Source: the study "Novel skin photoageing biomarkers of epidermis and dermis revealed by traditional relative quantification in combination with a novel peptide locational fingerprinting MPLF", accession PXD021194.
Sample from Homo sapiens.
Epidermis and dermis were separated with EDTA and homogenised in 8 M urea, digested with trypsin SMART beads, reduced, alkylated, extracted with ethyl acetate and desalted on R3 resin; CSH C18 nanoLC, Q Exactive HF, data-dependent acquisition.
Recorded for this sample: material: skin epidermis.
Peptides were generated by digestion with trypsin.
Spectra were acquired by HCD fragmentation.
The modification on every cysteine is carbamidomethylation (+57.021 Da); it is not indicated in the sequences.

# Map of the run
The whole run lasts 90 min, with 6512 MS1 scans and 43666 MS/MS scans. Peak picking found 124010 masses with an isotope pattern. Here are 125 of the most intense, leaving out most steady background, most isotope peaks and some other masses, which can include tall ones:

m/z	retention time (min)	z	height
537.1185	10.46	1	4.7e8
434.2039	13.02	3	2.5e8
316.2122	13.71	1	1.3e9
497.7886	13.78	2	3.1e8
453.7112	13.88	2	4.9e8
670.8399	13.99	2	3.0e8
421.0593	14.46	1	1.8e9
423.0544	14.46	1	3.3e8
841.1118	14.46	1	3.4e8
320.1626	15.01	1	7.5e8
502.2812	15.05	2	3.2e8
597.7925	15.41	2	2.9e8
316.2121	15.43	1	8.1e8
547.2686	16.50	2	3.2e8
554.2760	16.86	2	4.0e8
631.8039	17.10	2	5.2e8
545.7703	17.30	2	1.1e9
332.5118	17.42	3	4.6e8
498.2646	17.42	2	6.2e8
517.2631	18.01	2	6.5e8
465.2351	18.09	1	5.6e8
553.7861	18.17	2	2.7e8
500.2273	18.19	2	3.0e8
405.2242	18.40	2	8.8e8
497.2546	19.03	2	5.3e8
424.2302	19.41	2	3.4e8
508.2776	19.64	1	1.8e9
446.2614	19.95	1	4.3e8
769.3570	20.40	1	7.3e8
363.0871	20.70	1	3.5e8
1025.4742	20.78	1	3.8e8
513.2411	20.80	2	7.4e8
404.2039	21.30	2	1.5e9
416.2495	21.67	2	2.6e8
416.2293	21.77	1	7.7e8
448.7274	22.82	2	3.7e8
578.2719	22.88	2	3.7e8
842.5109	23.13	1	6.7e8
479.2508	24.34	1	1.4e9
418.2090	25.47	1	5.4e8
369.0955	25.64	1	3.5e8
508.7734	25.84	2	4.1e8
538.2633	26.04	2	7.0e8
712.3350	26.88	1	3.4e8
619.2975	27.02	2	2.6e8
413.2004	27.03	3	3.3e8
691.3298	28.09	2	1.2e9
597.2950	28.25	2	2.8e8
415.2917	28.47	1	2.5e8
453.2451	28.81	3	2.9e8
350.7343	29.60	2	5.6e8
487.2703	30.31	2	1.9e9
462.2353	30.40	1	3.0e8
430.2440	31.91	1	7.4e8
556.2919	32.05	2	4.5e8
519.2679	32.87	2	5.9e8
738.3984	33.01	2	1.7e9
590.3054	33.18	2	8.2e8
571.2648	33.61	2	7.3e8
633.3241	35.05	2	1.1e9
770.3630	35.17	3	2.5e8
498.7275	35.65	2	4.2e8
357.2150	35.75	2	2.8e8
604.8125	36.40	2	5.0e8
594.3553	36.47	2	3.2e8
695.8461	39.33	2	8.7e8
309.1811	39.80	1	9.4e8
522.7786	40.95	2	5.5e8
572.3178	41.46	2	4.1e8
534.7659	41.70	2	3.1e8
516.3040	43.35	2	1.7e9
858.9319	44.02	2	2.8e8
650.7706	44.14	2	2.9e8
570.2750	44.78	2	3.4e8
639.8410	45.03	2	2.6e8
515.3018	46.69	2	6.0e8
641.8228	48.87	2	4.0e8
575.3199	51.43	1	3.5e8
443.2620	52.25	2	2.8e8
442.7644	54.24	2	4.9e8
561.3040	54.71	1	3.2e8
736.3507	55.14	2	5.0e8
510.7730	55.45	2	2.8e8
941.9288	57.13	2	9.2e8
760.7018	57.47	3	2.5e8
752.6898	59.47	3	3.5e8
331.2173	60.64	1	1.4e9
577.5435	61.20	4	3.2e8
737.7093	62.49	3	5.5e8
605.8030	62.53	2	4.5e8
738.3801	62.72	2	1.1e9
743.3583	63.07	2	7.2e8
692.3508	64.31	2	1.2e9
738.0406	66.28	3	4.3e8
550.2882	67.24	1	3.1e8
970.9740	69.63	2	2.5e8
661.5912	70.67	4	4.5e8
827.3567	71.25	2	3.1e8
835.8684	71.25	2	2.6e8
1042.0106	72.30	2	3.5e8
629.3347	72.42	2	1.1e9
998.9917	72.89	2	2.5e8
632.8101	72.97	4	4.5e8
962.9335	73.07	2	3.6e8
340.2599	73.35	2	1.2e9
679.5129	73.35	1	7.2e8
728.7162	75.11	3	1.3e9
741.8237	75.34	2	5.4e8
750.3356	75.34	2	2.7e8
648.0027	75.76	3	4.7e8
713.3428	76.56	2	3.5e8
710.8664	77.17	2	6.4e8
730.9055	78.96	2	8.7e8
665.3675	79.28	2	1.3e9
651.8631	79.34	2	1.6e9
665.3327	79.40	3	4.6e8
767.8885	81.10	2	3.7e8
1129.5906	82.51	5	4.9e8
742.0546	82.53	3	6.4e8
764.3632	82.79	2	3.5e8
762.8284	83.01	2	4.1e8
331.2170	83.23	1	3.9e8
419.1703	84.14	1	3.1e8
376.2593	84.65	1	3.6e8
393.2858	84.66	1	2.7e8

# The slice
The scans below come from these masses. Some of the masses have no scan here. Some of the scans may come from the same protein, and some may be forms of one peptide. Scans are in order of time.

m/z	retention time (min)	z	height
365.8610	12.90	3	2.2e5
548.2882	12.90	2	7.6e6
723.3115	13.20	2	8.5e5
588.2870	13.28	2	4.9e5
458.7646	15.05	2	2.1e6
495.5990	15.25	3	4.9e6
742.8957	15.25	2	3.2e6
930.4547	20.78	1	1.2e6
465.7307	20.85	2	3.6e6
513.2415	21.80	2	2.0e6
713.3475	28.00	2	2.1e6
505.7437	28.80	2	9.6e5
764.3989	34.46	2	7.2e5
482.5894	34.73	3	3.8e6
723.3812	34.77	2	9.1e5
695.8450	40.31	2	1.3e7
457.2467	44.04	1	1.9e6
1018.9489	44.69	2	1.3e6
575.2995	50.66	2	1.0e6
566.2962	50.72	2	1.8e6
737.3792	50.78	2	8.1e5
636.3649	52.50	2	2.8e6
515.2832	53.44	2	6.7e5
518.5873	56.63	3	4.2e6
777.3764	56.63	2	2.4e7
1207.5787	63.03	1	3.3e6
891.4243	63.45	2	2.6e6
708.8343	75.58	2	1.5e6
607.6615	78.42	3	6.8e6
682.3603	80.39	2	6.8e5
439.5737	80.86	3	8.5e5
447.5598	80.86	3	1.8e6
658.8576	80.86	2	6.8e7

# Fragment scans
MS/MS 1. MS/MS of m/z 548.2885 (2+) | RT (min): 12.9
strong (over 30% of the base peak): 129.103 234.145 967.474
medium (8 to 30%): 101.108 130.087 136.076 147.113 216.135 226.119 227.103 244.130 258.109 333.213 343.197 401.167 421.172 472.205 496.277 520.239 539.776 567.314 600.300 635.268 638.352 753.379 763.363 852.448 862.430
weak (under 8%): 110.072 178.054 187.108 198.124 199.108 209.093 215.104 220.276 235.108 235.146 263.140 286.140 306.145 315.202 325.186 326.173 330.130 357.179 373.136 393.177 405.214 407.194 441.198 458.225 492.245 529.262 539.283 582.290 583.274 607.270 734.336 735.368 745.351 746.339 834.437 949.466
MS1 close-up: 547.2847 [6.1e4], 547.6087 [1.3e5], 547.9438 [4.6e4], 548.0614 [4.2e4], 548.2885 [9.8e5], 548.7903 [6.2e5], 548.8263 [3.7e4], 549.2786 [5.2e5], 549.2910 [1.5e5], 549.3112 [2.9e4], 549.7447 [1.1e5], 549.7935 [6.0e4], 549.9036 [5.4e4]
Sequence: KDVDAAYVSK
Estimated probability: 99%
Not ruled out: none
Source protein: Keratin, type II cytoskeletal 1b (KRT77, Q7Z794) (or a close relative)
Interpreted peaks: 101.108 a1, 129.103 y1-H2O, 130.087 y1-NH3, 136.076 immonium Y, 147.113 y1, 187.108 int(VS), 215.104 int(DV), 216.135 a2, 226.119 b2-H2O, 227.103 b2-NH3, 234.145 y2, 235.108 int(AY), 235.146 int(YV-CO), 244.130 b2, 258.109 int(DAA), 263.140 int(YV), 286.140 int(VDA), 306.145 int(AAY), 315.202 a3, 325.186 b3-H2O, 326.173 b3-NH3, 330.130 int(DVD), 333.213 y3, 343.197 b3, 357.179 int(VDAA), 401.167 int(DVDA), 405.214 int(AAYV), 421.172 int(DAAY), 441.198 b4-NH3, 458.225 b4, 496.277 y4, 529.262 b5, 539.283 p-H2O²⁺, 539.776 p-NH3²⁺, 567.314 y5, 582.290 b6-H2O, 583.274 b6-NH3, 600.300 b6, 638.352 y6, 735.368 y7-H2O, 745.351 b7-H2O, 746.339 b7-NH3, 753.379 y7, 763.363 b7, 834.437 y8-H2O, 852.448 y8, 862.430 b8, 949.466 b9, 967.474 y9

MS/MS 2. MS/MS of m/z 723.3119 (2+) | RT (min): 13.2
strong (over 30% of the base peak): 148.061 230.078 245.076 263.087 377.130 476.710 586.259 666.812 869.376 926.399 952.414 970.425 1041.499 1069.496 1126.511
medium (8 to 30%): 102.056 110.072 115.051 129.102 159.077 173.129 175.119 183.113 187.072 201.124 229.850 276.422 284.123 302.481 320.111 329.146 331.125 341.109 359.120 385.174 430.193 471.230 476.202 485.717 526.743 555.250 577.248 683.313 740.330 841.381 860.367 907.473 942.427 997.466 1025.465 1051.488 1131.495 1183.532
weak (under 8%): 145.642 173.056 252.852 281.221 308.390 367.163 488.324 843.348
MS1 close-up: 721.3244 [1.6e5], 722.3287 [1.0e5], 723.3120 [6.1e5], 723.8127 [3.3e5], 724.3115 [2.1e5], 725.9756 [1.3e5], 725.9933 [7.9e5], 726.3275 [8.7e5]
Sequence: GEQRDPGETVGGDE
Estimated probability: 99%
Not ruled out: none
Source protein: Caspase-14 (CASP14, P31944)
Interpreted peaks: 102.056 immonium E, 115.051 int(GG), 148.061 y1, 159.077 a2, 173.056 int(GD), 173.129 int(TV-CO), 183.113 int(TV-H2O), 187.072 b2, 201.124 int(TV), 230.078 int(GGD), 245.076 y2-H2O, 263.087 y2, 284.123 int(PGE), 320.111 y3, 329.146 int(VGGD), 359.120 y4-H2O, 377.130 y4, 385.174 int(PGET), 471.230 b4, 476.202 y5, 476.710 b9-H2O²⁺, 485.717 b9²⁺, 526.743 b10-NH3²⁺, 555.250 b11-NH3²⁺, 577.248 y6, 586.259 b5, 683.313 b6, 740.330 b7, 841.381 a8, 860.367 y9, 869.376 b8, 942.427 a9, 952.414 b9-H2O, 970.425 b9, 1041.499 a10, 1051.488 b10-H2O, 1069.496 b10, 1126.511 b11, 1131.495 y11, 1183.532 b12

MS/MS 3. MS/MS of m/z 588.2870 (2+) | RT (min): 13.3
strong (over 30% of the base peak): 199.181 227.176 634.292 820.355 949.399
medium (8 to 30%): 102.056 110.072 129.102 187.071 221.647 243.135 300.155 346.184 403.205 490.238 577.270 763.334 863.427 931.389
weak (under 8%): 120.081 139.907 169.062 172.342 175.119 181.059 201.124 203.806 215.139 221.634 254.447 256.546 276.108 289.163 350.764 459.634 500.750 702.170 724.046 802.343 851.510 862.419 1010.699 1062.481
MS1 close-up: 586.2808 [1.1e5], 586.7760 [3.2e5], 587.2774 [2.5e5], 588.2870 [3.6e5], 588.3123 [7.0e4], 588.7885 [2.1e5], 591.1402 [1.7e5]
Sequence: LLEGEGSSGGGGR
Estimated probability: 99%
Not ruled out: none
Source protein: Keratin, type I cytoskeletal 10 (KRT10, P13645) (or a close relative)
Interpreted peaks: 102.056 immonium E, 169.062 int(EG-H2O), 175.119 y1, 187.071 int(EG), 199.181 a2, 215.139 int(LE-CO), 227.176 b2, 243.135 int(LE), 289.163 y3, 300.155 int(LEG), 346.184 y4, 403.205 y5, 490.238 y6, 577.270 y7, 634.292 y8, 763.334 y9, 802.343 y10-H2O, 820.355 y10, 931.389 y11-H2O, 949.399 y11, 1062.481 y12

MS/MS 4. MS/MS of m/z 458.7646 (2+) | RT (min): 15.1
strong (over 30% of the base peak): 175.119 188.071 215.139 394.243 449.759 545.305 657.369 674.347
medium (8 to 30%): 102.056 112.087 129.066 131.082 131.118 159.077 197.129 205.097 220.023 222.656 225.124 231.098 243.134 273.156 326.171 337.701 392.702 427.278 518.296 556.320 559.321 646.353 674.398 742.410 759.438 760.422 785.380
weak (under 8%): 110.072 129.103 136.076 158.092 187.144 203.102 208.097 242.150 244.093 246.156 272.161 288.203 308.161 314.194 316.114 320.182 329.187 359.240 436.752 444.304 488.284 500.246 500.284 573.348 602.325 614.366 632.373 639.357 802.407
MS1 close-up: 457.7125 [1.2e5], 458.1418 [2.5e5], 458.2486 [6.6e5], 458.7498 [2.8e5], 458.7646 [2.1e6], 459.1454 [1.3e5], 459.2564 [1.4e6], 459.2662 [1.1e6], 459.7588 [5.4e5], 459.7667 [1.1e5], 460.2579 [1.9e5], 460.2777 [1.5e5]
Sequence: EITELRR
Estimated probability: 99%
Not ruled out: none
Source protein: Keratin, type I cytoskeletal 10 (KRT10, P13645) (or a close relative)
Interpreted peaks: 102.056 a1, 112.087 immonium R-NH3, 158.092 y1-NH3, 175.119 y1, 203.102 int(TE-CO), 215.139 a2, 225.124 b2-H2O, 231.098 int(TE), 243.134 b2, 314.194 y2-NH3, 326.171 b3-H2O, 329.187 y5-NH3²⁺, 337.701 y5²⁺, 394.243 y6²⁺, 427.278 y3-NH3, 444.304 y3, 449.759 p-H2O²⁺, 500.284 int(TELR), 556.320 y4-NH3, 573.348 y4, 657.369 y5-NH3, 674.398 y5, 742.410 b6

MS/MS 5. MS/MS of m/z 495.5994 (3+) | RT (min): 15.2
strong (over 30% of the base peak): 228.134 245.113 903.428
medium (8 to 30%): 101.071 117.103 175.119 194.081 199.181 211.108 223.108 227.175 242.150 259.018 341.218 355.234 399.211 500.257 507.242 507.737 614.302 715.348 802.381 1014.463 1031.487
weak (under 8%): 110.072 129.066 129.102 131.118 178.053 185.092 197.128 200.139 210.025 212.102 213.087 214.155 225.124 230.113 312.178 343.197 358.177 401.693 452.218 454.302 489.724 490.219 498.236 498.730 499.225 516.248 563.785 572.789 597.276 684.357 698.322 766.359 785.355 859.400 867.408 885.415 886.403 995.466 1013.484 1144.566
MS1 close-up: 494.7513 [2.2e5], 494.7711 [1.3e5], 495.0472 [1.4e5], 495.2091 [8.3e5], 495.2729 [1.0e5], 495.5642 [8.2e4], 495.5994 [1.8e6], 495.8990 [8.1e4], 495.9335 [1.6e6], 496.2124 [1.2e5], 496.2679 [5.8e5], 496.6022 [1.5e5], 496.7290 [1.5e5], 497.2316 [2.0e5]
Sequence: VQIIQTSTNTSHR
Estimated probability: 99%
Not ruled out: none
Source protein: Keratin, type II cytoskeletal 1b (KRT77, Q7Z794) (or a close relative)
Interpreted peaks: 101.071 immonium Q, 110.072 immonium H, 175.119 y1, 199.181 int(II-CO), 200.139 a2, 211.108 b2-NH3, 212.102 int(QT-H2O), 214.155 int(QI-CO), 227.175 int(II), 228.134 b2, 230.113 int(QT), 242.150 int(QI), 312.178 y2, 341.218 b3, 343.197 int(IQT), 355.234 int(QII), 358.177 y6²⁺, 399.211 y3, 401.693 y7²⁺, 452.218 y8²⁺, 454.302 b4, 500.257 y4, 507.242 y9-H2O²⁺, 507.737 y9-NH3²⁺, 516.248 y9²⁺, 563.785 y10-H2O²⁺, 572.789 y10²⁺, 597.276 y5-NH3, 614.302 y5, 684.357 y12-H2O²⁺, 698.322 y6-NH3, 715.348 y6, 785.355 y7-NH3, 802.381 y7, 885.415 y8-H2O, 886.403 y8-NH3, 903.428 y8, 1013.484 y9-H2O, 1014.463 y9-NH3, 1031.487 y9, 1144.566 y10

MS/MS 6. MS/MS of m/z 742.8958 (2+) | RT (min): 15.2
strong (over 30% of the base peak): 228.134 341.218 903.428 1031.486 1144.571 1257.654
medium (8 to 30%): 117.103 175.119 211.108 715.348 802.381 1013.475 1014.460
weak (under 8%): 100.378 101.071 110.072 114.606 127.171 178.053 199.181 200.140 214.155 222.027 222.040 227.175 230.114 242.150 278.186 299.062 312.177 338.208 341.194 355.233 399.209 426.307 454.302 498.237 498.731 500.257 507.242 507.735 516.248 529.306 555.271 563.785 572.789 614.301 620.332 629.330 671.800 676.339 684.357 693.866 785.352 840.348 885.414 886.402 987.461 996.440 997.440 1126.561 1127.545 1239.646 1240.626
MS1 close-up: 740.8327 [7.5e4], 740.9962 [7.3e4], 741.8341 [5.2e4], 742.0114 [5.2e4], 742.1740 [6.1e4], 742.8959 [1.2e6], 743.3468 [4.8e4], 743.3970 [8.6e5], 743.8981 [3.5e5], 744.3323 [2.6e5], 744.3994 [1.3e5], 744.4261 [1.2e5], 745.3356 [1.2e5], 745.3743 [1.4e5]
Same neutral mass as scan 5, in a different charge state and at about the same time. The peaks in common include that scan's y5, y6, y7, y8, y9, y9²⁺, y10 and y10²⁺.
Sequence: VQIIQTSTNTSHR
Estimated probability: 99%
Not ruled out: none
Source protein: Keratin, type II cytoskeletal 1b (KRT77, Q7Z794) (or a close relative)
Interpreted peaks: 101.071 immonium Q, 110.072 immonium H, 175.119 y1, 199.181 int(II-CO), 200.140 a2, 211.108 b2-NH3, 214.155 int(QI-CO), 227.175 int(II), 228.134 b2, 230.114 int(QT), 242.150 int(QI), 312.177 y2, 341.218 b3, 355.233 int(QII), 399.209 y3, 426.307 a4, 454.302 b4, 500.257 y4, 507.242 y9-H2O²⁺, 507.735 y9-NH3²⁺, 516.248 y9²⁺, 563.785 y10-H2O²⁺, 572.789 y10²⁺, 614.301 y5, 620.332 y11-H2O²⁺, 629.330 y11²⁺, 684.357 y12-H2O²⁺, 715.348 y6, 785.352 y7-NH3, 802.381 y7, 885.414 y8-H2O, 886.402 y8-NH3, 903.428 y8, 1013.475 y9-H2O, 1014.460 y9-NH3, 1031.486 y9, 1126.561 y10-H2O, 1127.545 y10-NH3, 1144.571 y10, 1239.646 y11-H2O, 1240.626 y11-NH3, 1257.654 y11

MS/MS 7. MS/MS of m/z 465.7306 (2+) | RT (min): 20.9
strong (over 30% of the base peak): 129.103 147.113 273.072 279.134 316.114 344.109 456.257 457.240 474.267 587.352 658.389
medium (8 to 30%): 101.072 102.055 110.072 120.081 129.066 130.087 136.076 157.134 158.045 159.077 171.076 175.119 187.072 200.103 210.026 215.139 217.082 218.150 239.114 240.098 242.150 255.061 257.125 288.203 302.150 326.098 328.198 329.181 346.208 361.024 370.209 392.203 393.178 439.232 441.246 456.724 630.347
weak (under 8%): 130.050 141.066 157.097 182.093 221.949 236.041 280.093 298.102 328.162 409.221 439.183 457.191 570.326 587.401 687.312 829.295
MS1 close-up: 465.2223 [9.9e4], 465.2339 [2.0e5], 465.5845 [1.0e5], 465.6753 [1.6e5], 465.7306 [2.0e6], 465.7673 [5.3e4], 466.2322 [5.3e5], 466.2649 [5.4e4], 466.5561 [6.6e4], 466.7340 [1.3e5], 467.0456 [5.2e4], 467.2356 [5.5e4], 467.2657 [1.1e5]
Sequence: (fo)-EGEIQAGAK
Estimated probability: 90%
Not ruled out: none
Source protein: Cytoplasmic dynein 1 intermediate chain 2 (DYNC1I2, Q13409)
Interpreted peaks: 101.072 immonium Q, 102.055 immonium E, 129.066 int(AG), 129.103 y1-H2O, 130.050 a1, 130.087 y1-NH3, 147.113 y1, 158.045 b1, 187.072 a2, 200.103 int(QA), 218.150 y2, 242.150 int(IQ), 257.125 int(QAG), 316.114 a3, 326.098 b3-H2O, 328.162 int(QAGA), 328.198 y4-H2O, 329.181 y4-NH3, 344.109 b3, 346.208 y4, 370.209 int(IQAG), 439.183 b4-H2O, 456.724 p-H2O²⁺, 457.191 b4, 457.240 y5-NH3, 474.267 y5, 570.326 y6-NH3, 587.352 y6

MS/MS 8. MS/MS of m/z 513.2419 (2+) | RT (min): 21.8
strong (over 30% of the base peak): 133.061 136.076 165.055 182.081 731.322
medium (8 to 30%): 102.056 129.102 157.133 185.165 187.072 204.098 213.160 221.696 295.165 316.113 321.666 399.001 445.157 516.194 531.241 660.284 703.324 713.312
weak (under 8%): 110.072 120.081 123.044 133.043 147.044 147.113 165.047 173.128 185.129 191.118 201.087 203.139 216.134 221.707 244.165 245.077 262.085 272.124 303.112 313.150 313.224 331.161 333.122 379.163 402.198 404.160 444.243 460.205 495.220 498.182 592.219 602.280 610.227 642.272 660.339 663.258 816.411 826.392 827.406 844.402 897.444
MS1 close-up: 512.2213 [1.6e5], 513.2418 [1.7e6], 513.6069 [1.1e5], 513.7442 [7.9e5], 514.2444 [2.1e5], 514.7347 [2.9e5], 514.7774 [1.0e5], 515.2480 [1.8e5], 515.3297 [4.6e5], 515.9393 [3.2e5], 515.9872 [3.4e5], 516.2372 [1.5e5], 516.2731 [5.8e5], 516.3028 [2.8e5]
Sequence: SKDEAEALY
Estimated probability: 99%
Not ruled out: none
Source protein: Keratin, type II cytoskeletal 1b (KRT77, Q7Z794) (or a close relative)
Interpreted peaks: 102.056 immonium E, 136.076 immonium Y, 157.133 int(AL-CO), 182.081 y1, 185.129 int(AL), 201.087 int(EA), 216.134 b2, 245.077 int(DE), 272.124 int(AEA), 295.165 y2, 313.150 b3-H2O, 316.113 int(DEA), 331.161 b3, 445.157 int(DEAE), 460.205 b4, 531.241 b5, 642.272 b6-H2O, 660.284 b6, 703.324 a7, 713.312 b7-H2O, 731.322 b7, 816.411 a8, 826.392 b8-H2O, 844.402 b8

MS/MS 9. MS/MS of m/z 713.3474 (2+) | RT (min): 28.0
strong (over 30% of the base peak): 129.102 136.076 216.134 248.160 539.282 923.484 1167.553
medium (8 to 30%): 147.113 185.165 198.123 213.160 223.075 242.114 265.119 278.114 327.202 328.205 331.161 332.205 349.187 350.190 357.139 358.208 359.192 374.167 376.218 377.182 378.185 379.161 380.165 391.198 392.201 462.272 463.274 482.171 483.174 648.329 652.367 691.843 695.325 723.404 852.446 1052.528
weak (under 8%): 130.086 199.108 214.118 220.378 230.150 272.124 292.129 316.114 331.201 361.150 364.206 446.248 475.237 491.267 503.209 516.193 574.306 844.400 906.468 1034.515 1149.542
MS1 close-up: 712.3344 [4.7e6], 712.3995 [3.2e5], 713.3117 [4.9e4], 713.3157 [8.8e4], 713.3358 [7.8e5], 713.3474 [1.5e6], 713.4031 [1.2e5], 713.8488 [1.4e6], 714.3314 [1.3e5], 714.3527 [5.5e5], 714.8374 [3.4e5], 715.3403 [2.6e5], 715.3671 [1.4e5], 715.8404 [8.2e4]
Sequence: (carb)-SKDEAEALYQTK
Estimated probability: 85%
Not ruled out: anything else (15%)
Source protein: Keratin, type II cytoskeletal 1b (KRT77, Q7Z794) (or a close relative)
Interpreted peaks: 129.102 y1-H2O, 130.086 y1-NH3, 136.076 immonium Y, 147.113 y1, 230.150 y2-H2O, 242.114 b2-NH3, 248.160 y2, 272.124 int(AEA), 292.129 int(YQ), 316.114 int(DEA), 357.139 b3-NH3, 358.208 y3-H2O, 359.192 y3-NH3, 374.167 b3, 376.218 y3, 503.209 b4, 539.282 y4, 648.329 y11²⁺, 652.367 y5, 723.404 y6, 852.446 y7, 923.484 y8, 1034.515 y9-H2O, 1052.528 y9, 1149.542 y10-H2O, 1167.553 y10

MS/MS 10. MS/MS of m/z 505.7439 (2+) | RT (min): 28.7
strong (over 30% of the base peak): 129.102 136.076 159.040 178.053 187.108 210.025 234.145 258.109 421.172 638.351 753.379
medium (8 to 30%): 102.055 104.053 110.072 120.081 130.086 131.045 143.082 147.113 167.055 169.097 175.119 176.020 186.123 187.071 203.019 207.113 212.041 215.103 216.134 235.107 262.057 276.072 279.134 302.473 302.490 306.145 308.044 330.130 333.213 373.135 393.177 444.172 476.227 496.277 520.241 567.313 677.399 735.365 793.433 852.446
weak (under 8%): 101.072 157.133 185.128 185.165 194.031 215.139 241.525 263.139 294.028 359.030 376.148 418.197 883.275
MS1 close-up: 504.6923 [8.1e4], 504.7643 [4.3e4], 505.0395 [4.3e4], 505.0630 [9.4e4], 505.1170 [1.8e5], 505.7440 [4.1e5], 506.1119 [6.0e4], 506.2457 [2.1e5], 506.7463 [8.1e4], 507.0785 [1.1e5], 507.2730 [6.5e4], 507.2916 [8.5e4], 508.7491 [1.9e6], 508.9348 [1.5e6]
Compared with scan 1, this peptide measures about 85.09 Da lighter. Recurring here: that scan's y1, y2, y3, y4, y5, y6, y7 and y8. Shifted by that mass: scan 1's b2 to 159.040 (b1 here), b3 to 258.109 (b2 here), b4 to 373.135 (b3 here), b5 to 444.172 (b4 here).
Sequence: (carb)-DVDAAYVSK
Estimated probability: 90%
Not ruled out: none
Source protein: Keratin, type II cytoskeletal 1b (KRT77, Q7Z794) (or a close relative)
Interpreted peaks: 129.102 y1-H2O, 130.086 y1-NH3, 131.045 a1, 136.076 immonium Y, 143.082 int(AA), 147.113 y1, 159.040 b1, 169.097 int(VS-H2O), 187.071 int(DA), 187.108 int(VS), 207.113 int(AY-CO), 215.103 int(VD), 216.134 y2-H2O, 234.145 y2, 235.107 int(AY), 258.109 b2, 263.139 int(YV), 306.145 int(AAY), 333.213 y3, 373.135 b3, 421.172 int(DAAY), 444.172 b4, 496.277 y4, 567.313 y5, 638.351 y6, 735.365 y7-H2O, 753.379 y7, 852.446 y8

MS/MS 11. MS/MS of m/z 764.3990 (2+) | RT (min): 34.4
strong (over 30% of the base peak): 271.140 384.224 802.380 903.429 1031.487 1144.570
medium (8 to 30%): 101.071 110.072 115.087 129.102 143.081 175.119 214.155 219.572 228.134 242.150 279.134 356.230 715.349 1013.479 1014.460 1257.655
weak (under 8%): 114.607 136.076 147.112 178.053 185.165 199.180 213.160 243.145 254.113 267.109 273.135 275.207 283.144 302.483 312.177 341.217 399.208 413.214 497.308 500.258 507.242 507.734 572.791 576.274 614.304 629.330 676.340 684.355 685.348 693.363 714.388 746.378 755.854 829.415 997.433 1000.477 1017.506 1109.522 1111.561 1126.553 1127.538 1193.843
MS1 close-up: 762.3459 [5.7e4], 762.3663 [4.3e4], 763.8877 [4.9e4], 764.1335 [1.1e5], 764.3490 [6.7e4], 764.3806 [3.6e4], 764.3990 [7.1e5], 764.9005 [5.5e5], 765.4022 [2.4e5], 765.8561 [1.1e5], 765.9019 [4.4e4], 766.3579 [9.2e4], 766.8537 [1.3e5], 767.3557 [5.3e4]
Compared with scan 6, the neutral mass is about 43.01 Da heavier. Shared peaks include scan 6's y6, y7, y8, y9, y10, y10²⁺, y11 and y11²⁺. Shifted by that mass: that scan's b2 to 271.140, b3 to 384.224, b4 to 497.308.
Sequence: (carb)-VQIIQTSTNTSHR
Estimated probability: 85%
Not ruled out: anything else (15%)
Source protein: Keratin, type II cytoskeletal 1b (KRT77, Q7Z794) (or a close relative)
Interpreted peaks: 101.071 immonium Q, 110.072 immonium H, 115.087 a1, 143.081 b1, 175.119 y1, 214.155 int(QI-CO), 242.150 int(QI), 243.145 a2, 254.113 b2-NH3, 271.140 b2, 312.177 y2, 356.230 a3, 384.224 b3, 399.208 y3, 497.308 b4, 500.258 y4, 507.242 y9-H2O²⁺, 507.734 y9-NH3²⁺, 572.791 y10²⁺, 614.304 y5, 629.330 y11²⁺, 684.355 y12-H2O²⁺, 693.363 y12²⁺, 715.349 y6, 802.380 y7, 903.429 y8, 1013.479 y9-H2O, 1014.460 y9-NH3, 1031.487 y9, 1126.553 y10-H2O, 1127.538 y10-NH3, 1144.570 y10, 1257.655 y11

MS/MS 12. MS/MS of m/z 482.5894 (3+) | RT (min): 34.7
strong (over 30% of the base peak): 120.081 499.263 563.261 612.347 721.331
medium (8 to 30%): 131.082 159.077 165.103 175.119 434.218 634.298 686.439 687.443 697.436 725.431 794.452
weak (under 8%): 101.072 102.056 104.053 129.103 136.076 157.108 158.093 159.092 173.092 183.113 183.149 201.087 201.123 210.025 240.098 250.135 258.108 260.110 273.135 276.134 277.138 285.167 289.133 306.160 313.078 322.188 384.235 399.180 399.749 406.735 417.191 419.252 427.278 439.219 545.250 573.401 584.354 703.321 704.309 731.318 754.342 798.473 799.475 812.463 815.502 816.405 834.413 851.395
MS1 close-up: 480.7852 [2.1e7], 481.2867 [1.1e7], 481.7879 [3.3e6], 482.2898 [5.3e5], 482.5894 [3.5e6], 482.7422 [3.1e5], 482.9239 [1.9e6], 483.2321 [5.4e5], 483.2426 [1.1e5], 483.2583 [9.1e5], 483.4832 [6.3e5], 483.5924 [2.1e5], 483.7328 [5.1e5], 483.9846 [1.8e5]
Sequence: RQVDLLSAEQMR
Estimated probability: 99%
Not ruled out: none
Source protein: Keratin, type II cytoskeletal 1b (KRT77, Q7Z794) (or a close relative)
Interpreted peaks: 101.072 immonium Q, 102.056 immonium E, 104.053 immonium M, 131.082 int(SA-CO), 157.108 y1-H2O, 158.093 y1-NH3, 159.077 int(SA), 173.092 int(AE-CO), 175.119 y1, 183.113 int(LS-H2O), 201.087 int(AE), 201.123 int(LS), 240.098 int(EQ-H2O), 250.135 b4²⁺, 258.108 int(EQ), 285.167 b2, 289.133 y2-NH3, 306.160 y2, 384.235 b3, 406.735 b7²⁺, 417.191 y3-NH3, 434.218 y3, 499.263 b4, 545.250 y4-H2O, 563.261 y4, 584.354 a5, 612.347 b5, 634.298 y5, 697.436 a6, 703.321 y6-H2O, 704.309 y6-NH3, 721.331 y6, 725.431 b6, 794.452 b7-H2O, 812.463 b7, 816.405 y7-H2O, 834.413 y7

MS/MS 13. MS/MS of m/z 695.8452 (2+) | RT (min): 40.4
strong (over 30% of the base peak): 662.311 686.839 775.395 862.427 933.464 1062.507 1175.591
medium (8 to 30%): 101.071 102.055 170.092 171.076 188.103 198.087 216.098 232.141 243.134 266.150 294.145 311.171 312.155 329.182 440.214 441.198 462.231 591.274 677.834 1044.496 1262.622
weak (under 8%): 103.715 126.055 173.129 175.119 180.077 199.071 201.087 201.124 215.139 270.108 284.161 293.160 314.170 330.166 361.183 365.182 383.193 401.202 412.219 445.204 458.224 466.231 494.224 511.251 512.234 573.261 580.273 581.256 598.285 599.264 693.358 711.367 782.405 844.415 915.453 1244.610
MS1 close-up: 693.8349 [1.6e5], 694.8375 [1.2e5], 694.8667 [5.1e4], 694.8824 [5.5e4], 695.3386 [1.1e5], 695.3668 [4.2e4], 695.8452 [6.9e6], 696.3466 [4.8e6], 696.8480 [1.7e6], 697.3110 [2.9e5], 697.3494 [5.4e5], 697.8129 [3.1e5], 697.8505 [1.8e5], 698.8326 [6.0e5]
Sequence: QSLEASLAETEGR
Estimated probability: 99%
Not ruled out: none
Source protein: Keratin, type I cytoskeletal 10 (KRT10, P13645) (or a close relative)
Interpreted peaks: 101.071 a1, 102.055 immonium E, 173.129 int(SL-CO), 175.119 y1, 188.103 a2, 198.087 b2-H2O, 199.071 b2-NH3, 201.087 int(EA), 201.124 int(SL), 215.139 int(LE-CO), 216.098 b2, 232.141 y2, 243.134 int(LE), 311.171 b3-H2O, 312.155 b3-NH3, 314.170 int(LEA), 329.182 b3, 330.166 int(SLE), 361.183 y3, 401.202 int(SLEA), 440.214 b4-H2O, 441.198 b4-NH3, 445.204 y4-NH3, 458.224 b4, 462.231 y4, 511.251 b5-H2O, 512.234 b5-NH3, 573.261 y5-H2O, 591.274 y5, 598.285 b6-H2O, 599.264 b6-NH3, 662.311 y6, 686.839 p-H2O²⁺, 711.367 b7-H2O, 775.395 y7, 782.405 b8-H2O, 844.415 y8-H2O, 862.427 y8, 915.453 y9-H2O, 933.464 y9, 1044.496 y10-H2O, 1062.507 y10, 1175.591 y11, 1244.610 y12-H2O, 1262.622 y12

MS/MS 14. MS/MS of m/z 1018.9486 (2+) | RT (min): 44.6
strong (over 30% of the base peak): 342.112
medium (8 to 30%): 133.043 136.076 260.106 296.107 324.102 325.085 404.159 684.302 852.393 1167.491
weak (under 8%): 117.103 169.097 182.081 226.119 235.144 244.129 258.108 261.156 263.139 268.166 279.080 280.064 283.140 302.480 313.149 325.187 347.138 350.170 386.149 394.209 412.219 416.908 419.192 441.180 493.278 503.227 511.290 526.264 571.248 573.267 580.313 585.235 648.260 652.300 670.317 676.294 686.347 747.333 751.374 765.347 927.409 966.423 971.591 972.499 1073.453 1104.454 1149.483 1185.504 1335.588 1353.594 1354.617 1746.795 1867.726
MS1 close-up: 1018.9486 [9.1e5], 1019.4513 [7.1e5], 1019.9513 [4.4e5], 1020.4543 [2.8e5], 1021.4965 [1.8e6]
Sequence: VYSTSSSAGSGGGSPAVGSVCY
Estimated probability: 90%
Not ruled out: none
Source protein: Keratin, type II cytoskeletal 1b (KRT77, Q7Z794) (or a close relative)
Interpreted peaks: 133.043 immonium C(cam), 136.076 immonium Y, 169.097 int(PA), 182.081 y1, 226.119 int(VGS-H2O), 235.144 a2, 244.129 int(VGS), 260.106 int(VC), 263.139 b2, 268.166 int(PAV), 313.149 int(GSPA), 324.102 y2-H2O, 325.187 int(PAVG), 342.112 y2, 347.138 int(SVC), 350.170 b3, 404.159 int(GSVC), 412.219 int(PAVGS), 441.180 y3, 511.290 int(PAVGSV), 585.235 y5, 684.302 y6, 765.347 b8-H2O, 852.393 y8, 927.409 b10, 966.423 b11-H2O, 1167.491 b14-H2O, 1185.504 b14, 1335.588 b16-H2O, 1353.594 b16

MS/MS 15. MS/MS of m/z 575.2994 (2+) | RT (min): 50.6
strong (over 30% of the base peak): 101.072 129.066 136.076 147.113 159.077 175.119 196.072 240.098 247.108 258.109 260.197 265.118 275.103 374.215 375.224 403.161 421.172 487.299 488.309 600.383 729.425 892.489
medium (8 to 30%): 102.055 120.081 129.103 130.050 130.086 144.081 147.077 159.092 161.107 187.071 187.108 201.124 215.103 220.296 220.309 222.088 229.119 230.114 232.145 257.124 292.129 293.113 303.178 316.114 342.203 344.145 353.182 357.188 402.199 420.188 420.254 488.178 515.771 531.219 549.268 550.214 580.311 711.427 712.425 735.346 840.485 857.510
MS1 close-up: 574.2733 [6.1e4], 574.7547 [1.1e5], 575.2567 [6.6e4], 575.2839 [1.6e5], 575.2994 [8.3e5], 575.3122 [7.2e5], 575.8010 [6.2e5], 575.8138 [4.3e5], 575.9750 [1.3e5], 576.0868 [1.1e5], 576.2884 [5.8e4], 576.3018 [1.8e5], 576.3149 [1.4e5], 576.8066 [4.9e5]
Sequence: (fo)-TQYELIAQR
Estimated probability: 90%
Not ruled out: none
Source protein: Keratin, type II cytoskeletal 1b (KRT77, Q7Z794) (or a close relative)
Interpreted peaks: 101.072 immonium Q, 102.055 a1, 130.050 b1, 136.076 immonium Y, 175.119 y1, 230.114 a2, 240.098 b2-H2O, 258.109 b2, 265.118 int(YE-CO), 275.103 int(YE-H2O), 292.129 int(QY), 293.113 int(YE), 303.178 y2, 357.188 y3-NH3, 374.215 y3, 403.161 b3-H2O, 421.172 b3, 487.299 y4, 550.214 b4, 600.383 y5, 729.425 y6, 892.489 y7

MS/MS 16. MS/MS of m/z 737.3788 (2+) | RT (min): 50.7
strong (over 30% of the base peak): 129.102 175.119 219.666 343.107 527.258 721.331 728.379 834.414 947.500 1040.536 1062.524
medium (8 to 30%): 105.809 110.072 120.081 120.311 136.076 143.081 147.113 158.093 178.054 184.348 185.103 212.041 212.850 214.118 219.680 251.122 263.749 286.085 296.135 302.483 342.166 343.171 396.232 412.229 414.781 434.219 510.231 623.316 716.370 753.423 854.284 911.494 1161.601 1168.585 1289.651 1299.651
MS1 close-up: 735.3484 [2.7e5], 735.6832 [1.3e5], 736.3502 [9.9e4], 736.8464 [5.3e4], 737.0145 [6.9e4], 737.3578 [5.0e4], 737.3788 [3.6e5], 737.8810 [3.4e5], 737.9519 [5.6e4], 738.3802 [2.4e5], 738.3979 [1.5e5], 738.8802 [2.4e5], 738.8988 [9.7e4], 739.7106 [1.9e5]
Against scan 12, this peptide measures about 28.00 Da heavier. Shared peaks include that scan's y1, y3, y6 and y7. Moved by the same mass: that scan's b3 to 412.229, b4 to 527.258, b6 to 753.423.
Sequence: (fo)-RQVDLLSAEQMR
Estimated probability: 90%
Not ruled out: none
Source protein: Keratin, type II cytoskeletal 1b (KRT77, Q7Z794) (or a close relative)
Interpreted peaks: 158.093 y1-NH3, 175.119 y1, 185.103 b1, 296.135 b2-NH3, 412.229 b3, 434.219 y3, 510.231 b4-NH3, 527.258 b4, 623.316 b5-NH3, 721.331 y6, 728.379 p-H2O²⁺, 753.423 b6, 834.414 y7, 911.494 b8, 947.500 y8, 1040.536 b9, 1062.524 y9, 1161.601 y10, 1168.585 b10, 1289.651 y11

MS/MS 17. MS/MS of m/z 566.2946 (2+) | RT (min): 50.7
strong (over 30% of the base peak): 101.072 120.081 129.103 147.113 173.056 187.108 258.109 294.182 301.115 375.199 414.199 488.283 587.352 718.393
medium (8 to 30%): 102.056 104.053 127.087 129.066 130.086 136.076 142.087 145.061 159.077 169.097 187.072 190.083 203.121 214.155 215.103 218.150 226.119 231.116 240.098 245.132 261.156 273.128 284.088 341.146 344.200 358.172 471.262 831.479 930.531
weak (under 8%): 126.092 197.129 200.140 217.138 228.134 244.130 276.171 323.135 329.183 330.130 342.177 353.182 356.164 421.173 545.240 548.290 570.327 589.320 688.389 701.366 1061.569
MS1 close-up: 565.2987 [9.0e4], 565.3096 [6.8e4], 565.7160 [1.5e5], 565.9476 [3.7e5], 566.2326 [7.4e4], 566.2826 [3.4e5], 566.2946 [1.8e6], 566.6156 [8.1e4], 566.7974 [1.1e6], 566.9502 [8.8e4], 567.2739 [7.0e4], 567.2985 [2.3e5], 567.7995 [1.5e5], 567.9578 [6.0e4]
Sequence: (carb)-EQIMVLNNK
Estimated probability: 90%
Not ruled out: none
Source protein: Keratin, type II cytoskeletal 1b (KRT77, Q7Z794) (or a close relative)
Interpreted peaks: 101.072 immonium Q, 102.056 immonium E, 104.053 immonium M, 129.103 y1-H2O, 130.086 y1-NH3, 145.061 a1, 147.113 y1, 173.056 b1, 200.140 int(LN-CO), 203.121 int(MV-CO), 217.138 int(IM-CO), 228.134 int(LN), 231.116 int(MV), 244.130 y2-NH3, 245.132 int(IM), 261.156 y2, 284.088 b2-NH3, 294.182 y5²⁺, 301.115 b2, 342.177 int(LNN), 344.200 int(IMV), 358.172 y3-NH3, 375.199 y3, 414.199 b3, 488.283 y4, 545.240 b4, 570.327 y5-NH3, 587.352 y5, 701.366 y6-NH3, 718.393 y6, 831.479 y7

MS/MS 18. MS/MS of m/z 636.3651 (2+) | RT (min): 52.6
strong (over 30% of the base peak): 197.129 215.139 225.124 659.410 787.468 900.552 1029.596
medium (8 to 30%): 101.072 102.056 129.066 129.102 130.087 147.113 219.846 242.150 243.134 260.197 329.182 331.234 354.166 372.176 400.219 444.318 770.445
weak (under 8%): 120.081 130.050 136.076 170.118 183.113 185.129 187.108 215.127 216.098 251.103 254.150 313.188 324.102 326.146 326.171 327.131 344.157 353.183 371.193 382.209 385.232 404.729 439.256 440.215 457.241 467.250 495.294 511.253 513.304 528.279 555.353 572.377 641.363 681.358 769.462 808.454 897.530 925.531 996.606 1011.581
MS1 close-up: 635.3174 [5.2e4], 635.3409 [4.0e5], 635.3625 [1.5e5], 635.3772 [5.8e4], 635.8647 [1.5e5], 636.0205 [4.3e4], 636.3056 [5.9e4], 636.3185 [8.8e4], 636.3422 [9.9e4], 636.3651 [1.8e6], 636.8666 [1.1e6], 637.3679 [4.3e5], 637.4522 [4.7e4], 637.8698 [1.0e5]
Sequence: EIELQSQLALK
Estimated probability: 99%
Not ruled out: none
Source protein: Keratin, type I cytoskeletal 10 (KRT10, P13645) (or a close relative)
Interpreted peaks: 101.072 immonium Q, 102.056 a1, 129.102 y1-H2O, 130.087 y1-NH3, 147.113 y1, 185.129 int(LA), 215.139 a2, 216.098 int(QS), 225.124 b2-H2O, 242.150 int(LQ), 243.134 b2, 260.197 y2, 313.188 int(QLA), 326.146 int(QSQ-H2O), 329.182 int(LQS), 331.234 y3, 344.157 int(QSQ), 353.183 int(ELQ-H2O), 354.166 b3-H2O, 371.193 int(ELQ), 372.176 b3, 385.232 y7-H2O²⁺, 400.219 int(SQLA), 444.318 y4, 457.241 int(LQSQ), 467.250 b4-H2O, 555.353 y5-NH3, 572.377 y5, 659.410 y6, 769.462 y7-H2O, 770.445 y7-NH3, 787.468 y7, 900.552 y8, 1011.581 y9-H2O, 1029.596 y9

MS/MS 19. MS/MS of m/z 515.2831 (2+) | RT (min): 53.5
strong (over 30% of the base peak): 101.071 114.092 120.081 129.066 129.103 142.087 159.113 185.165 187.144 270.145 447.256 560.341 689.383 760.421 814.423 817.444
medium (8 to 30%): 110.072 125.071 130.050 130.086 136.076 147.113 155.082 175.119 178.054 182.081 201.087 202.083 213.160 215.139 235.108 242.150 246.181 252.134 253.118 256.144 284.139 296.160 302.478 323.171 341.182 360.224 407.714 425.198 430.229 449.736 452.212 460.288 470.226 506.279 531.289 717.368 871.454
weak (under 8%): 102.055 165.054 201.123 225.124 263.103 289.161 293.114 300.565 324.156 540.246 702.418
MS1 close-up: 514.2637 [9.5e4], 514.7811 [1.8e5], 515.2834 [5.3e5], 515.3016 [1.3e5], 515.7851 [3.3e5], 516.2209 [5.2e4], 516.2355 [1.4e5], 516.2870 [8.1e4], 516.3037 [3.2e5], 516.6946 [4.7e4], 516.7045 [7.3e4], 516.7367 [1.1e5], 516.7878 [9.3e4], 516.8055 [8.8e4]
Sequence: (fo)-LQAEISNVK
Estimated probability: 80%
Not ruled out: anything else (20%)
Source protein: Keratin, type II cytoskeletal 1b (KRT77, Q7Z794) (or a close relative), if the peptide is right
Interpreted peaks: 101.071 immonium Q, 102.055 immonium E, 114.092 a1, 129.103 y1-H2O, 130.086 y1-NH3, 142.087 b1, 147.113 y1, 201.087 int(AE), 201.123 int(IS), 202.083 int(SN), 242.150 a2, 246.181 y2, 252.134 b2-H2O, 253.118 b2-NH3, 270.145 b2, 323.171 b3-H2O, 324.156 b3-NH3, 341.182 b3, 360.224 y3, 430.229 y4-NH3, 447.256 y4, 452.212 b4-H2O, 470.226 b4, 506.279 p-H2O²⁺, 560.341 y5, 689.383 y6, 760.421 y7, 871.454 y8-NH3

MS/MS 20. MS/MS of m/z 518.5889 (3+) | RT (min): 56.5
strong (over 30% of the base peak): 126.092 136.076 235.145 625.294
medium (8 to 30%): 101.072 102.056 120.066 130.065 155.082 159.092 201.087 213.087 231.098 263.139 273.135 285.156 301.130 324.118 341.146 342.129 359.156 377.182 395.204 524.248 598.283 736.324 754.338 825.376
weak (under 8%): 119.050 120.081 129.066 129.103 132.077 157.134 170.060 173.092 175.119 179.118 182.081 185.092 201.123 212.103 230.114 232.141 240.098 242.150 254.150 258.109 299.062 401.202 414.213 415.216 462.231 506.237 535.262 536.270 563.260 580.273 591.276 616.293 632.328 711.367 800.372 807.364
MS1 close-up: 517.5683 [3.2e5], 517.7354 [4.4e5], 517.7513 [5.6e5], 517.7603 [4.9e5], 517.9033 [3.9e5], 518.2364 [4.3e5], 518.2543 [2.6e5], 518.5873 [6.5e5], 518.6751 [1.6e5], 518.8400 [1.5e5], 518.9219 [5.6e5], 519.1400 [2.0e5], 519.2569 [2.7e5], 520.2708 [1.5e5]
Compared with scan 13, this peptide measures about 163.07 Da heavier. Shifted by that mass: scan 13's y2 to 395.204 (y3 here), y3 to 524.248 (y4 here), y4 to 625.294 (y5 here), y5 to 754.338 (y6 here), y6 to 825.376 (y7 here).
Sequence: QSLEASLAETEGRY
Estimated probability: 99%
Not ruled out: none
Source protein: Keratin, type I cytoskeletal 10 (KRT10, P13645) (or a close relative)
Interpreted peaks: 101.072 a1, 102.056 immonium E, 136.076 immonium Y, 182.081 y1, 395.204 y3, 401.202 int(SLEA), 415.216 int(LAET), 506.237 y4-H2O, 524.248 y4, 598.283 b6-H2O, 616.293 b6, 625.294 y5, 711.367 b7-H2O, 736.324 y6-H2O, 754.338 y6, 807.364 y7-H2O, 825.376 y7

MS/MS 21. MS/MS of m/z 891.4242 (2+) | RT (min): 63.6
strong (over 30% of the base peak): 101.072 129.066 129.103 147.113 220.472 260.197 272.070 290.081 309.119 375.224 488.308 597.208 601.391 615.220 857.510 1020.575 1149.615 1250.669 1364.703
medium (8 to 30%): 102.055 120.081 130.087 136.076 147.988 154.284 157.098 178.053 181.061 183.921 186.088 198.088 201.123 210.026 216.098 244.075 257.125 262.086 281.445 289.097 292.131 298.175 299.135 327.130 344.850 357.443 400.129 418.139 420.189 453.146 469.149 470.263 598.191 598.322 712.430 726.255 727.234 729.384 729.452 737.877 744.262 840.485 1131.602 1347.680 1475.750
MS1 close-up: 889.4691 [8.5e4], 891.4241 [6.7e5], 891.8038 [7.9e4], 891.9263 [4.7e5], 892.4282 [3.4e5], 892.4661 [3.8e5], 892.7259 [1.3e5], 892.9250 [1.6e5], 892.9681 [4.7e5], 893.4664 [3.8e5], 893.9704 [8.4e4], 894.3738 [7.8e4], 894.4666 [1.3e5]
Sequence: ECQNTEYQQLLDIK
Estimated probability: 99%
Not ruled out: none
Source protein: Keratin, type I cytoskeletal 10 (KRT10, P13645) (or a close relative)
Interpreted peaks: 101.072 immonium Q, 102.055 a1, 129.103 y1-H2O, 130.087 y1-NH3, 136.076 immonium Y, 147.113 y1, 198.088 int(NT-H2O), 216.098 int(NT), 257.125 int(QQ), 260.197 y2, 262.086 a2, 272.070 b2-H2O, 289.097 int(CQ), 290.081 b2, 292.131 int(YQ), 375.224 y3, 400.129 b3-H2O, 418.139 b3, 420.189 int(YQQ), 470.263 int(QLLD), 488.308 y4, 601.391 y5, 615.220 b5-H2O, 712.430 y6-NH3, 729.452 y6, 737.877 y12-H2O²⁺, 744.262 b6-H2O, 840.485 y7-NH3, 857.510 y7, 1020.575 y8, 1131.602 y9-H2O, 1149.615 y9, 1250.669 y10, 1347.680 y11-NH3, 1364.703 y11, 1475.750 y12-NH3

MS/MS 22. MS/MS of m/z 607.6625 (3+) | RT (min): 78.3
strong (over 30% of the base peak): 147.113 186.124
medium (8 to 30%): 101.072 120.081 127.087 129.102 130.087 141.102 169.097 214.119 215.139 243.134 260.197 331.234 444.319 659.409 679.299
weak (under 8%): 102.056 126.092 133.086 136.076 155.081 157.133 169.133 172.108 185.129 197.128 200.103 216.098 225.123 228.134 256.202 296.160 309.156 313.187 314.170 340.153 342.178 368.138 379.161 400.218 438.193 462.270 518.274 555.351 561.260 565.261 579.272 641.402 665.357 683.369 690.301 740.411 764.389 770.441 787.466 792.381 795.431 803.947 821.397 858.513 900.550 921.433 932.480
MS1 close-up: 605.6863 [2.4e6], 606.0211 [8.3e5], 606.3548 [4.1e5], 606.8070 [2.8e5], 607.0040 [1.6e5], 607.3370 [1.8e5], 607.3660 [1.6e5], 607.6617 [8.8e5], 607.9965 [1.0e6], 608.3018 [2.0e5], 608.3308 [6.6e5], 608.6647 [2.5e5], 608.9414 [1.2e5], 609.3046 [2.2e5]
Compared with scan 18, this peptide measures about 549.25 Da heavier. The peaks in common include scan 18's y1, y2, y3, y4, y6, y7 and y8. Moved by the same mass: scan 18's b2 to 792.381 (b7 here), b3 to 921.433 (b8 here).
Sequence: NVQALEIELQSQLALK plus an aluminium ion in place of three protons (+23.958 Da), site not determined
Estimated probability: 90%
Not ruled out: none
Source protein: Keratin, type I cytoskeletal 10 (KRT10, P13645) (or a close relative)
Interpreted peaks: 101.072 immonium Q, 102.056 immonium E, 129.102 y1-H2O, 130.087 y1-NH3, 147.113 y1, 157.133 int(AL-CO), 172.108 int(QA-CO), 185.129 int(AL), 186.124 a2, 200.103 int(QA), 214.119 b2, 215.139 int(IE-CO), 216.098 int(QS), 225.123 int(IE-H2O), 228.134 int(VQ), 243.134 int(IE), 260.197 y2, 313.187 int(QAL), 331.234 y3, 342.178 b3, 400.218 int(SQLA), 444.319 y4, 555.351 y5-NH3, 641.402 y6-H2O, 659.409 y6, 679.299 b6, 740.411 y13²⁺, 764.389 a7, 770.441 y7-NH3, 787.466 y7, 792.381 b7, 795.431 y14-H2O²⁺, 900.550 y8, 921.433 b8

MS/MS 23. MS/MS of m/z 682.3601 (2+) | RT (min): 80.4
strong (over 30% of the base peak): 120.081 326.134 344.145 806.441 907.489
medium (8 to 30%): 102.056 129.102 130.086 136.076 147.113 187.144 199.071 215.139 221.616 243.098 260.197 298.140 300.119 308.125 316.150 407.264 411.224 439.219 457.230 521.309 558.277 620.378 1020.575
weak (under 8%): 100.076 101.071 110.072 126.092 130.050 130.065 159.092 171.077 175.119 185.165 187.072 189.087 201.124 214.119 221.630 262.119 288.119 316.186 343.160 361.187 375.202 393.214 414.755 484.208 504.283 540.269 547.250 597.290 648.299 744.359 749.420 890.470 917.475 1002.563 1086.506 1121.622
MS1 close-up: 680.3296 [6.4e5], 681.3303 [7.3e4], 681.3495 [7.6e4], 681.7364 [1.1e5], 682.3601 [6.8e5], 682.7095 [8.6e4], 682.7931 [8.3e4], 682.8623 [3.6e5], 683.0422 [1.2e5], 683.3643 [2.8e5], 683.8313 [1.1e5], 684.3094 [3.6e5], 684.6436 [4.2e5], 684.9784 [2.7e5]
Sequence: (fo)-VDTLTGEVNFLK
Estimated probability: 90%
Not ruled out: none
Source protein: Keratin, type II cytoskeletal 1b (KRT77, Q7Z794) (or a close relative)
Interpreted peaks: 100.076 a1, 102.056 immonium E, 120.081 immonium F, 129.102 y1-H2O, 130.086 y1-NH3, 147.113 y1, 187.072 int(GE), 187.144 int(TL-CO), 214.119 int(VN), 215.139 int(TL), 243.098 b2, 260.197 y2, 262.119 int(NF), 288.119 int(TGE), 316.150 a3, 316.186 int(TLT), 326.134 b3-H2O, 343.160 int(EVN), 344.145 b3, 361.187 int(VNF), 375.202 int(NFL), 407.264 y3, 439.219 b4-H2O, 457.230 b4, 504.283 y4-NH3, 521.309 y4, 540.269 b5-H2O, 558.277 b5, 597.290 b6-H2O, 620.378 y5, 749.420 y6, 806.441 y7, 890.470 y8-NH3, 907.489 y8, 1002.563 y9-H2O, 1020.575 y9, 1086.506 b10-H2O, 1121.622 y10

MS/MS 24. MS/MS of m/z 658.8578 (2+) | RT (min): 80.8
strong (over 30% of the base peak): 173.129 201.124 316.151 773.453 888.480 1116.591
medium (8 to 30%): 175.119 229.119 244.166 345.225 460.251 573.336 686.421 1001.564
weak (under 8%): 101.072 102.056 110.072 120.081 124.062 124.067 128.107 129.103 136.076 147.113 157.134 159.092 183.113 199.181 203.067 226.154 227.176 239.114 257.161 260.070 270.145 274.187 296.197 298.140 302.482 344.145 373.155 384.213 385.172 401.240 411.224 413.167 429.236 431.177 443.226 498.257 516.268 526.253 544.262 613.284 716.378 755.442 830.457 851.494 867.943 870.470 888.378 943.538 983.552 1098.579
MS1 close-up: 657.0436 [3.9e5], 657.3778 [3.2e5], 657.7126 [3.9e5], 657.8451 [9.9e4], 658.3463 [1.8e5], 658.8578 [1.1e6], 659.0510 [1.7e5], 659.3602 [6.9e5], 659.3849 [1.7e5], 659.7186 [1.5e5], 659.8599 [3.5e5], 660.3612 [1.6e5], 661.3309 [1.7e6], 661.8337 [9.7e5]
Sequence: SLDLDSIIDAVR
Estimated probability: 99%
Not ruled out: none
Source protein: Keratin, type II cytoskeletal 1b (KRT77, Q7Z794) (or a close relative)
Interpreted peaks: 173.129 a2, 175.119 y1, 183.113 b2-H2O, 199.181 int(II-CO), 201.124 b2, 203.067 int(DS), 227.176 int(II), 229.119 int(LD), 257.161 y2-NH3, 274.187 y2, 298.140 b3-H2O, 316.151 b3, 344.145 int(DLD), 345.225 y3, 401.240 a4, 411.224 b4-H2O, 429.236 b4, 431.177 int(DLDS), 443.226 y4-NH3, 460.251 y4, 516.268 a5, 526.253 b5-H2O, 544.262 b5, 573.336 y5, 613.284 b6-H2O, 686.421 y6, 755.442 y7-H2O, 773.453 y7, 870.470 y8-H2O, 888.480 y8, 983.552 y9-H2O, 1001.564 y9, 1098.579 y10-H2O, 1116.591 y10

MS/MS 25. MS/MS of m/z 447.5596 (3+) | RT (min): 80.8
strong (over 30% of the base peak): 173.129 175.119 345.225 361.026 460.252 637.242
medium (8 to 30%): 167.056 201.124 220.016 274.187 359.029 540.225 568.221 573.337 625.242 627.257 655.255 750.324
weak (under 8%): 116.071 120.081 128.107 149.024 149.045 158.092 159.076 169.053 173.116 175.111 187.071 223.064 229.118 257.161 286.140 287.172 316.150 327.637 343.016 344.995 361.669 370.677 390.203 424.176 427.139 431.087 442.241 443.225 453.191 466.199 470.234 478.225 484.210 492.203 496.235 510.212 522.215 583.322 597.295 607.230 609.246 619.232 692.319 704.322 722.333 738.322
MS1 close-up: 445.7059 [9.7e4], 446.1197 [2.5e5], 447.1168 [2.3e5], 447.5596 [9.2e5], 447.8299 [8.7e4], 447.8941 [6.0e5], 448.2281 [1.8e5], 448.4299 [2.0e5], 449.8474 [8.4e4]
Against scan 24, the neutral mass is about 23.96 Da heavier. The peaks in common include that scan's b2, y1, y2, y3, y4 and y5. Moved by the same mass: scan 24's b4 to 453.191, b5 to 568.221.
Sequence: SLDLDSIIDAVR and an aluminium ion in place of three protons (+23.958 Da), position not fixed by the fragments
Estimated probability: 90%
Not ruled out: none
Source protein: Keratin, type II cytoskeletal 1b (KRT77, Q7Z794) (or a close relative)
Interpreted peaks: 158.092 y1-NH3, 159.076 int(DA-CO), 173.116 y3²⁺, 173.129 a2, 175.119 y1, 187.071 int(DA), 201.124 b2, 229.118 int(LD), 257.161 y2-NH3, 274.187 y2, 286.140 int(DAV), 287.172 y5²⁺, 316.150 int(LDS), 345.225 y3, 442.241 y4-H2O, 443.225 y4-NH3, 453.191 b4, 460.252 y4, 540.225 a5, 568.221 b5, 573.337 y5, 627.257 a6, 637.242 b6-H2O, 655.255 b6, 750.324 b7-H2O

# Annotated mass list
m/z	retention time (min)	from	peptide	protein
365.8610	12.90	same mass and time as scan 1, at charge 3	KDVDAAYVSK	KRT77 (or a close relative)
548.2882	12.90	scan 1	KDVDAAYVSK	KRT77 (or a close relative)
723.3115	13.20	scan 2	GEQRDPGETVGGDE	CASP14
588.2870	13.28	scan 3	LLEGEGSSGGGGR	KRT10 (or a close relative)
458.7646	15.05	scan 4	EITELRR	KRT10 (or a close relative)
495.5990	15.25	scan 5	VQIIQTSTNTSHR	KRT77 (or a close relative)
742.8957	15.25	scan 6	VQIIQTSTNTSHR	KRT77 (or a close relative)
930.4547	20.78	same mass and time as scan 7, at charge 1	(fo)-EGEIQAGAK	DYNC1I2
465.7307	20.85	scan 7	(fo)-EGEIQAGAK	DYNC1I2
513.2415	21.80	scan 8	SKDEAEALY	KRT77 (or a close relative)
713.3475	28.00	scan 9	(carb)-SKDEAEALYQTK	KRT77 (or a close relative)
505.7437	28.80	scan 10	(carb)-DVDAAYVSK	KRT77 (or a close relative)
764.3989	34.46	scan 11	(carb)-VQIIQTSTNTSHR	KRT77 (or a close relative)
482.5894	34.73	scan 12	RQVDLLSAEQMR	KRT77 (or a close relative)
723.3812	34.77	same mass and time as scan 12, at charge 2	RQVDLLSAEQMR	KRT77 (or a close relative)
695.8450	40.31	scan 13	QSLEASLAETEGR	KRT10 (or a close relative)
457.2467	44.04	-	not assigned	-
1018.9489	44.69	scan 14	VYSTSSSAGSGGGSPAVGSVCY	KRT77 (or a close relative)
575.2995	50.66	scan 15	(fo)-TQYELIAQR	KRT77 (or a close relative)
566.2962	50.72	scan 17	(carb)-EQIMVLNNK	KRT77 (or a close relative)
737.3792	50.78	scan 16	(fo)-RQVDLLSAEQMR	KRT77 (or a close relative)
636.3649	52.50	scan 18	EIELQSQLALK	KRT10 (or a close relative)
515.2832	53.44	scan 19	(fo)-LQAEISNVK (uncertain)	KRT77 (or a close relative), if the peptide is right
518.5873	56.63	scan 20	QSLEASLAETEGRY	KRT10 (or a close relative)
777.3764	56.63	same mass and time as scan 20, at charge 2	QSLEASLAETEGRY	KRT10 (or a close relative)
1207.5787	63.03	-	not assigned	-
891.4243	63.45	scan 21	ECQNTEYQQLLDIK	KRT10 (or a close relative)
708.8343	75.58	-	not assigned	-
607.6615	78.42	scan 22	NVQALEIELQSQLALK plus an aluminium ion in place of three protons (+23.958 Da), site not determined	KRT10 (or a close relative)
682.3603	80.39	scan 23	(fo)-VDTLTGEVNFLK	KRT77 (or a close relative)
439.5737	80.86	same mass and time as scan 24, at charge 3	SLDLDSIIDAVR	KRT77 (or a close relative)
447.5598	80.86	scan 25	SLDLDSIIDAVR with an aluminium ion in place of three protons (+23.958 Da) (unlocalised)	KRT77 (or a close relative)
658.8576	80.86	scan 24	SLDLDSIIDAVR	KRT77 (or a close relative)

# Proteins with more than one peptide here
- Scans 1, 5, 6, 8, 9, 10, 11, 12, 14, 15, 16, 17, 23, 24 and 25: 11 peptides of Keratin, type II cytoskeletal 1b (KRT77, Q7Z794). These scans cover residues 18-39, 166-174, 224-235, 273-282, 289-300, 328-360 and 562-574 of its 578 residues. Scan 19 may belong here too.
- Scans 3, 4, 13, 18, 20, 21 and 22: 7 peptides of Keratin, type I cytoskeletal 10 (KRT10, P13645). These scans cover residues 364-400, 426-439 and 452-464 of its 584 residues. 1 of the peptides could also come from a close relative.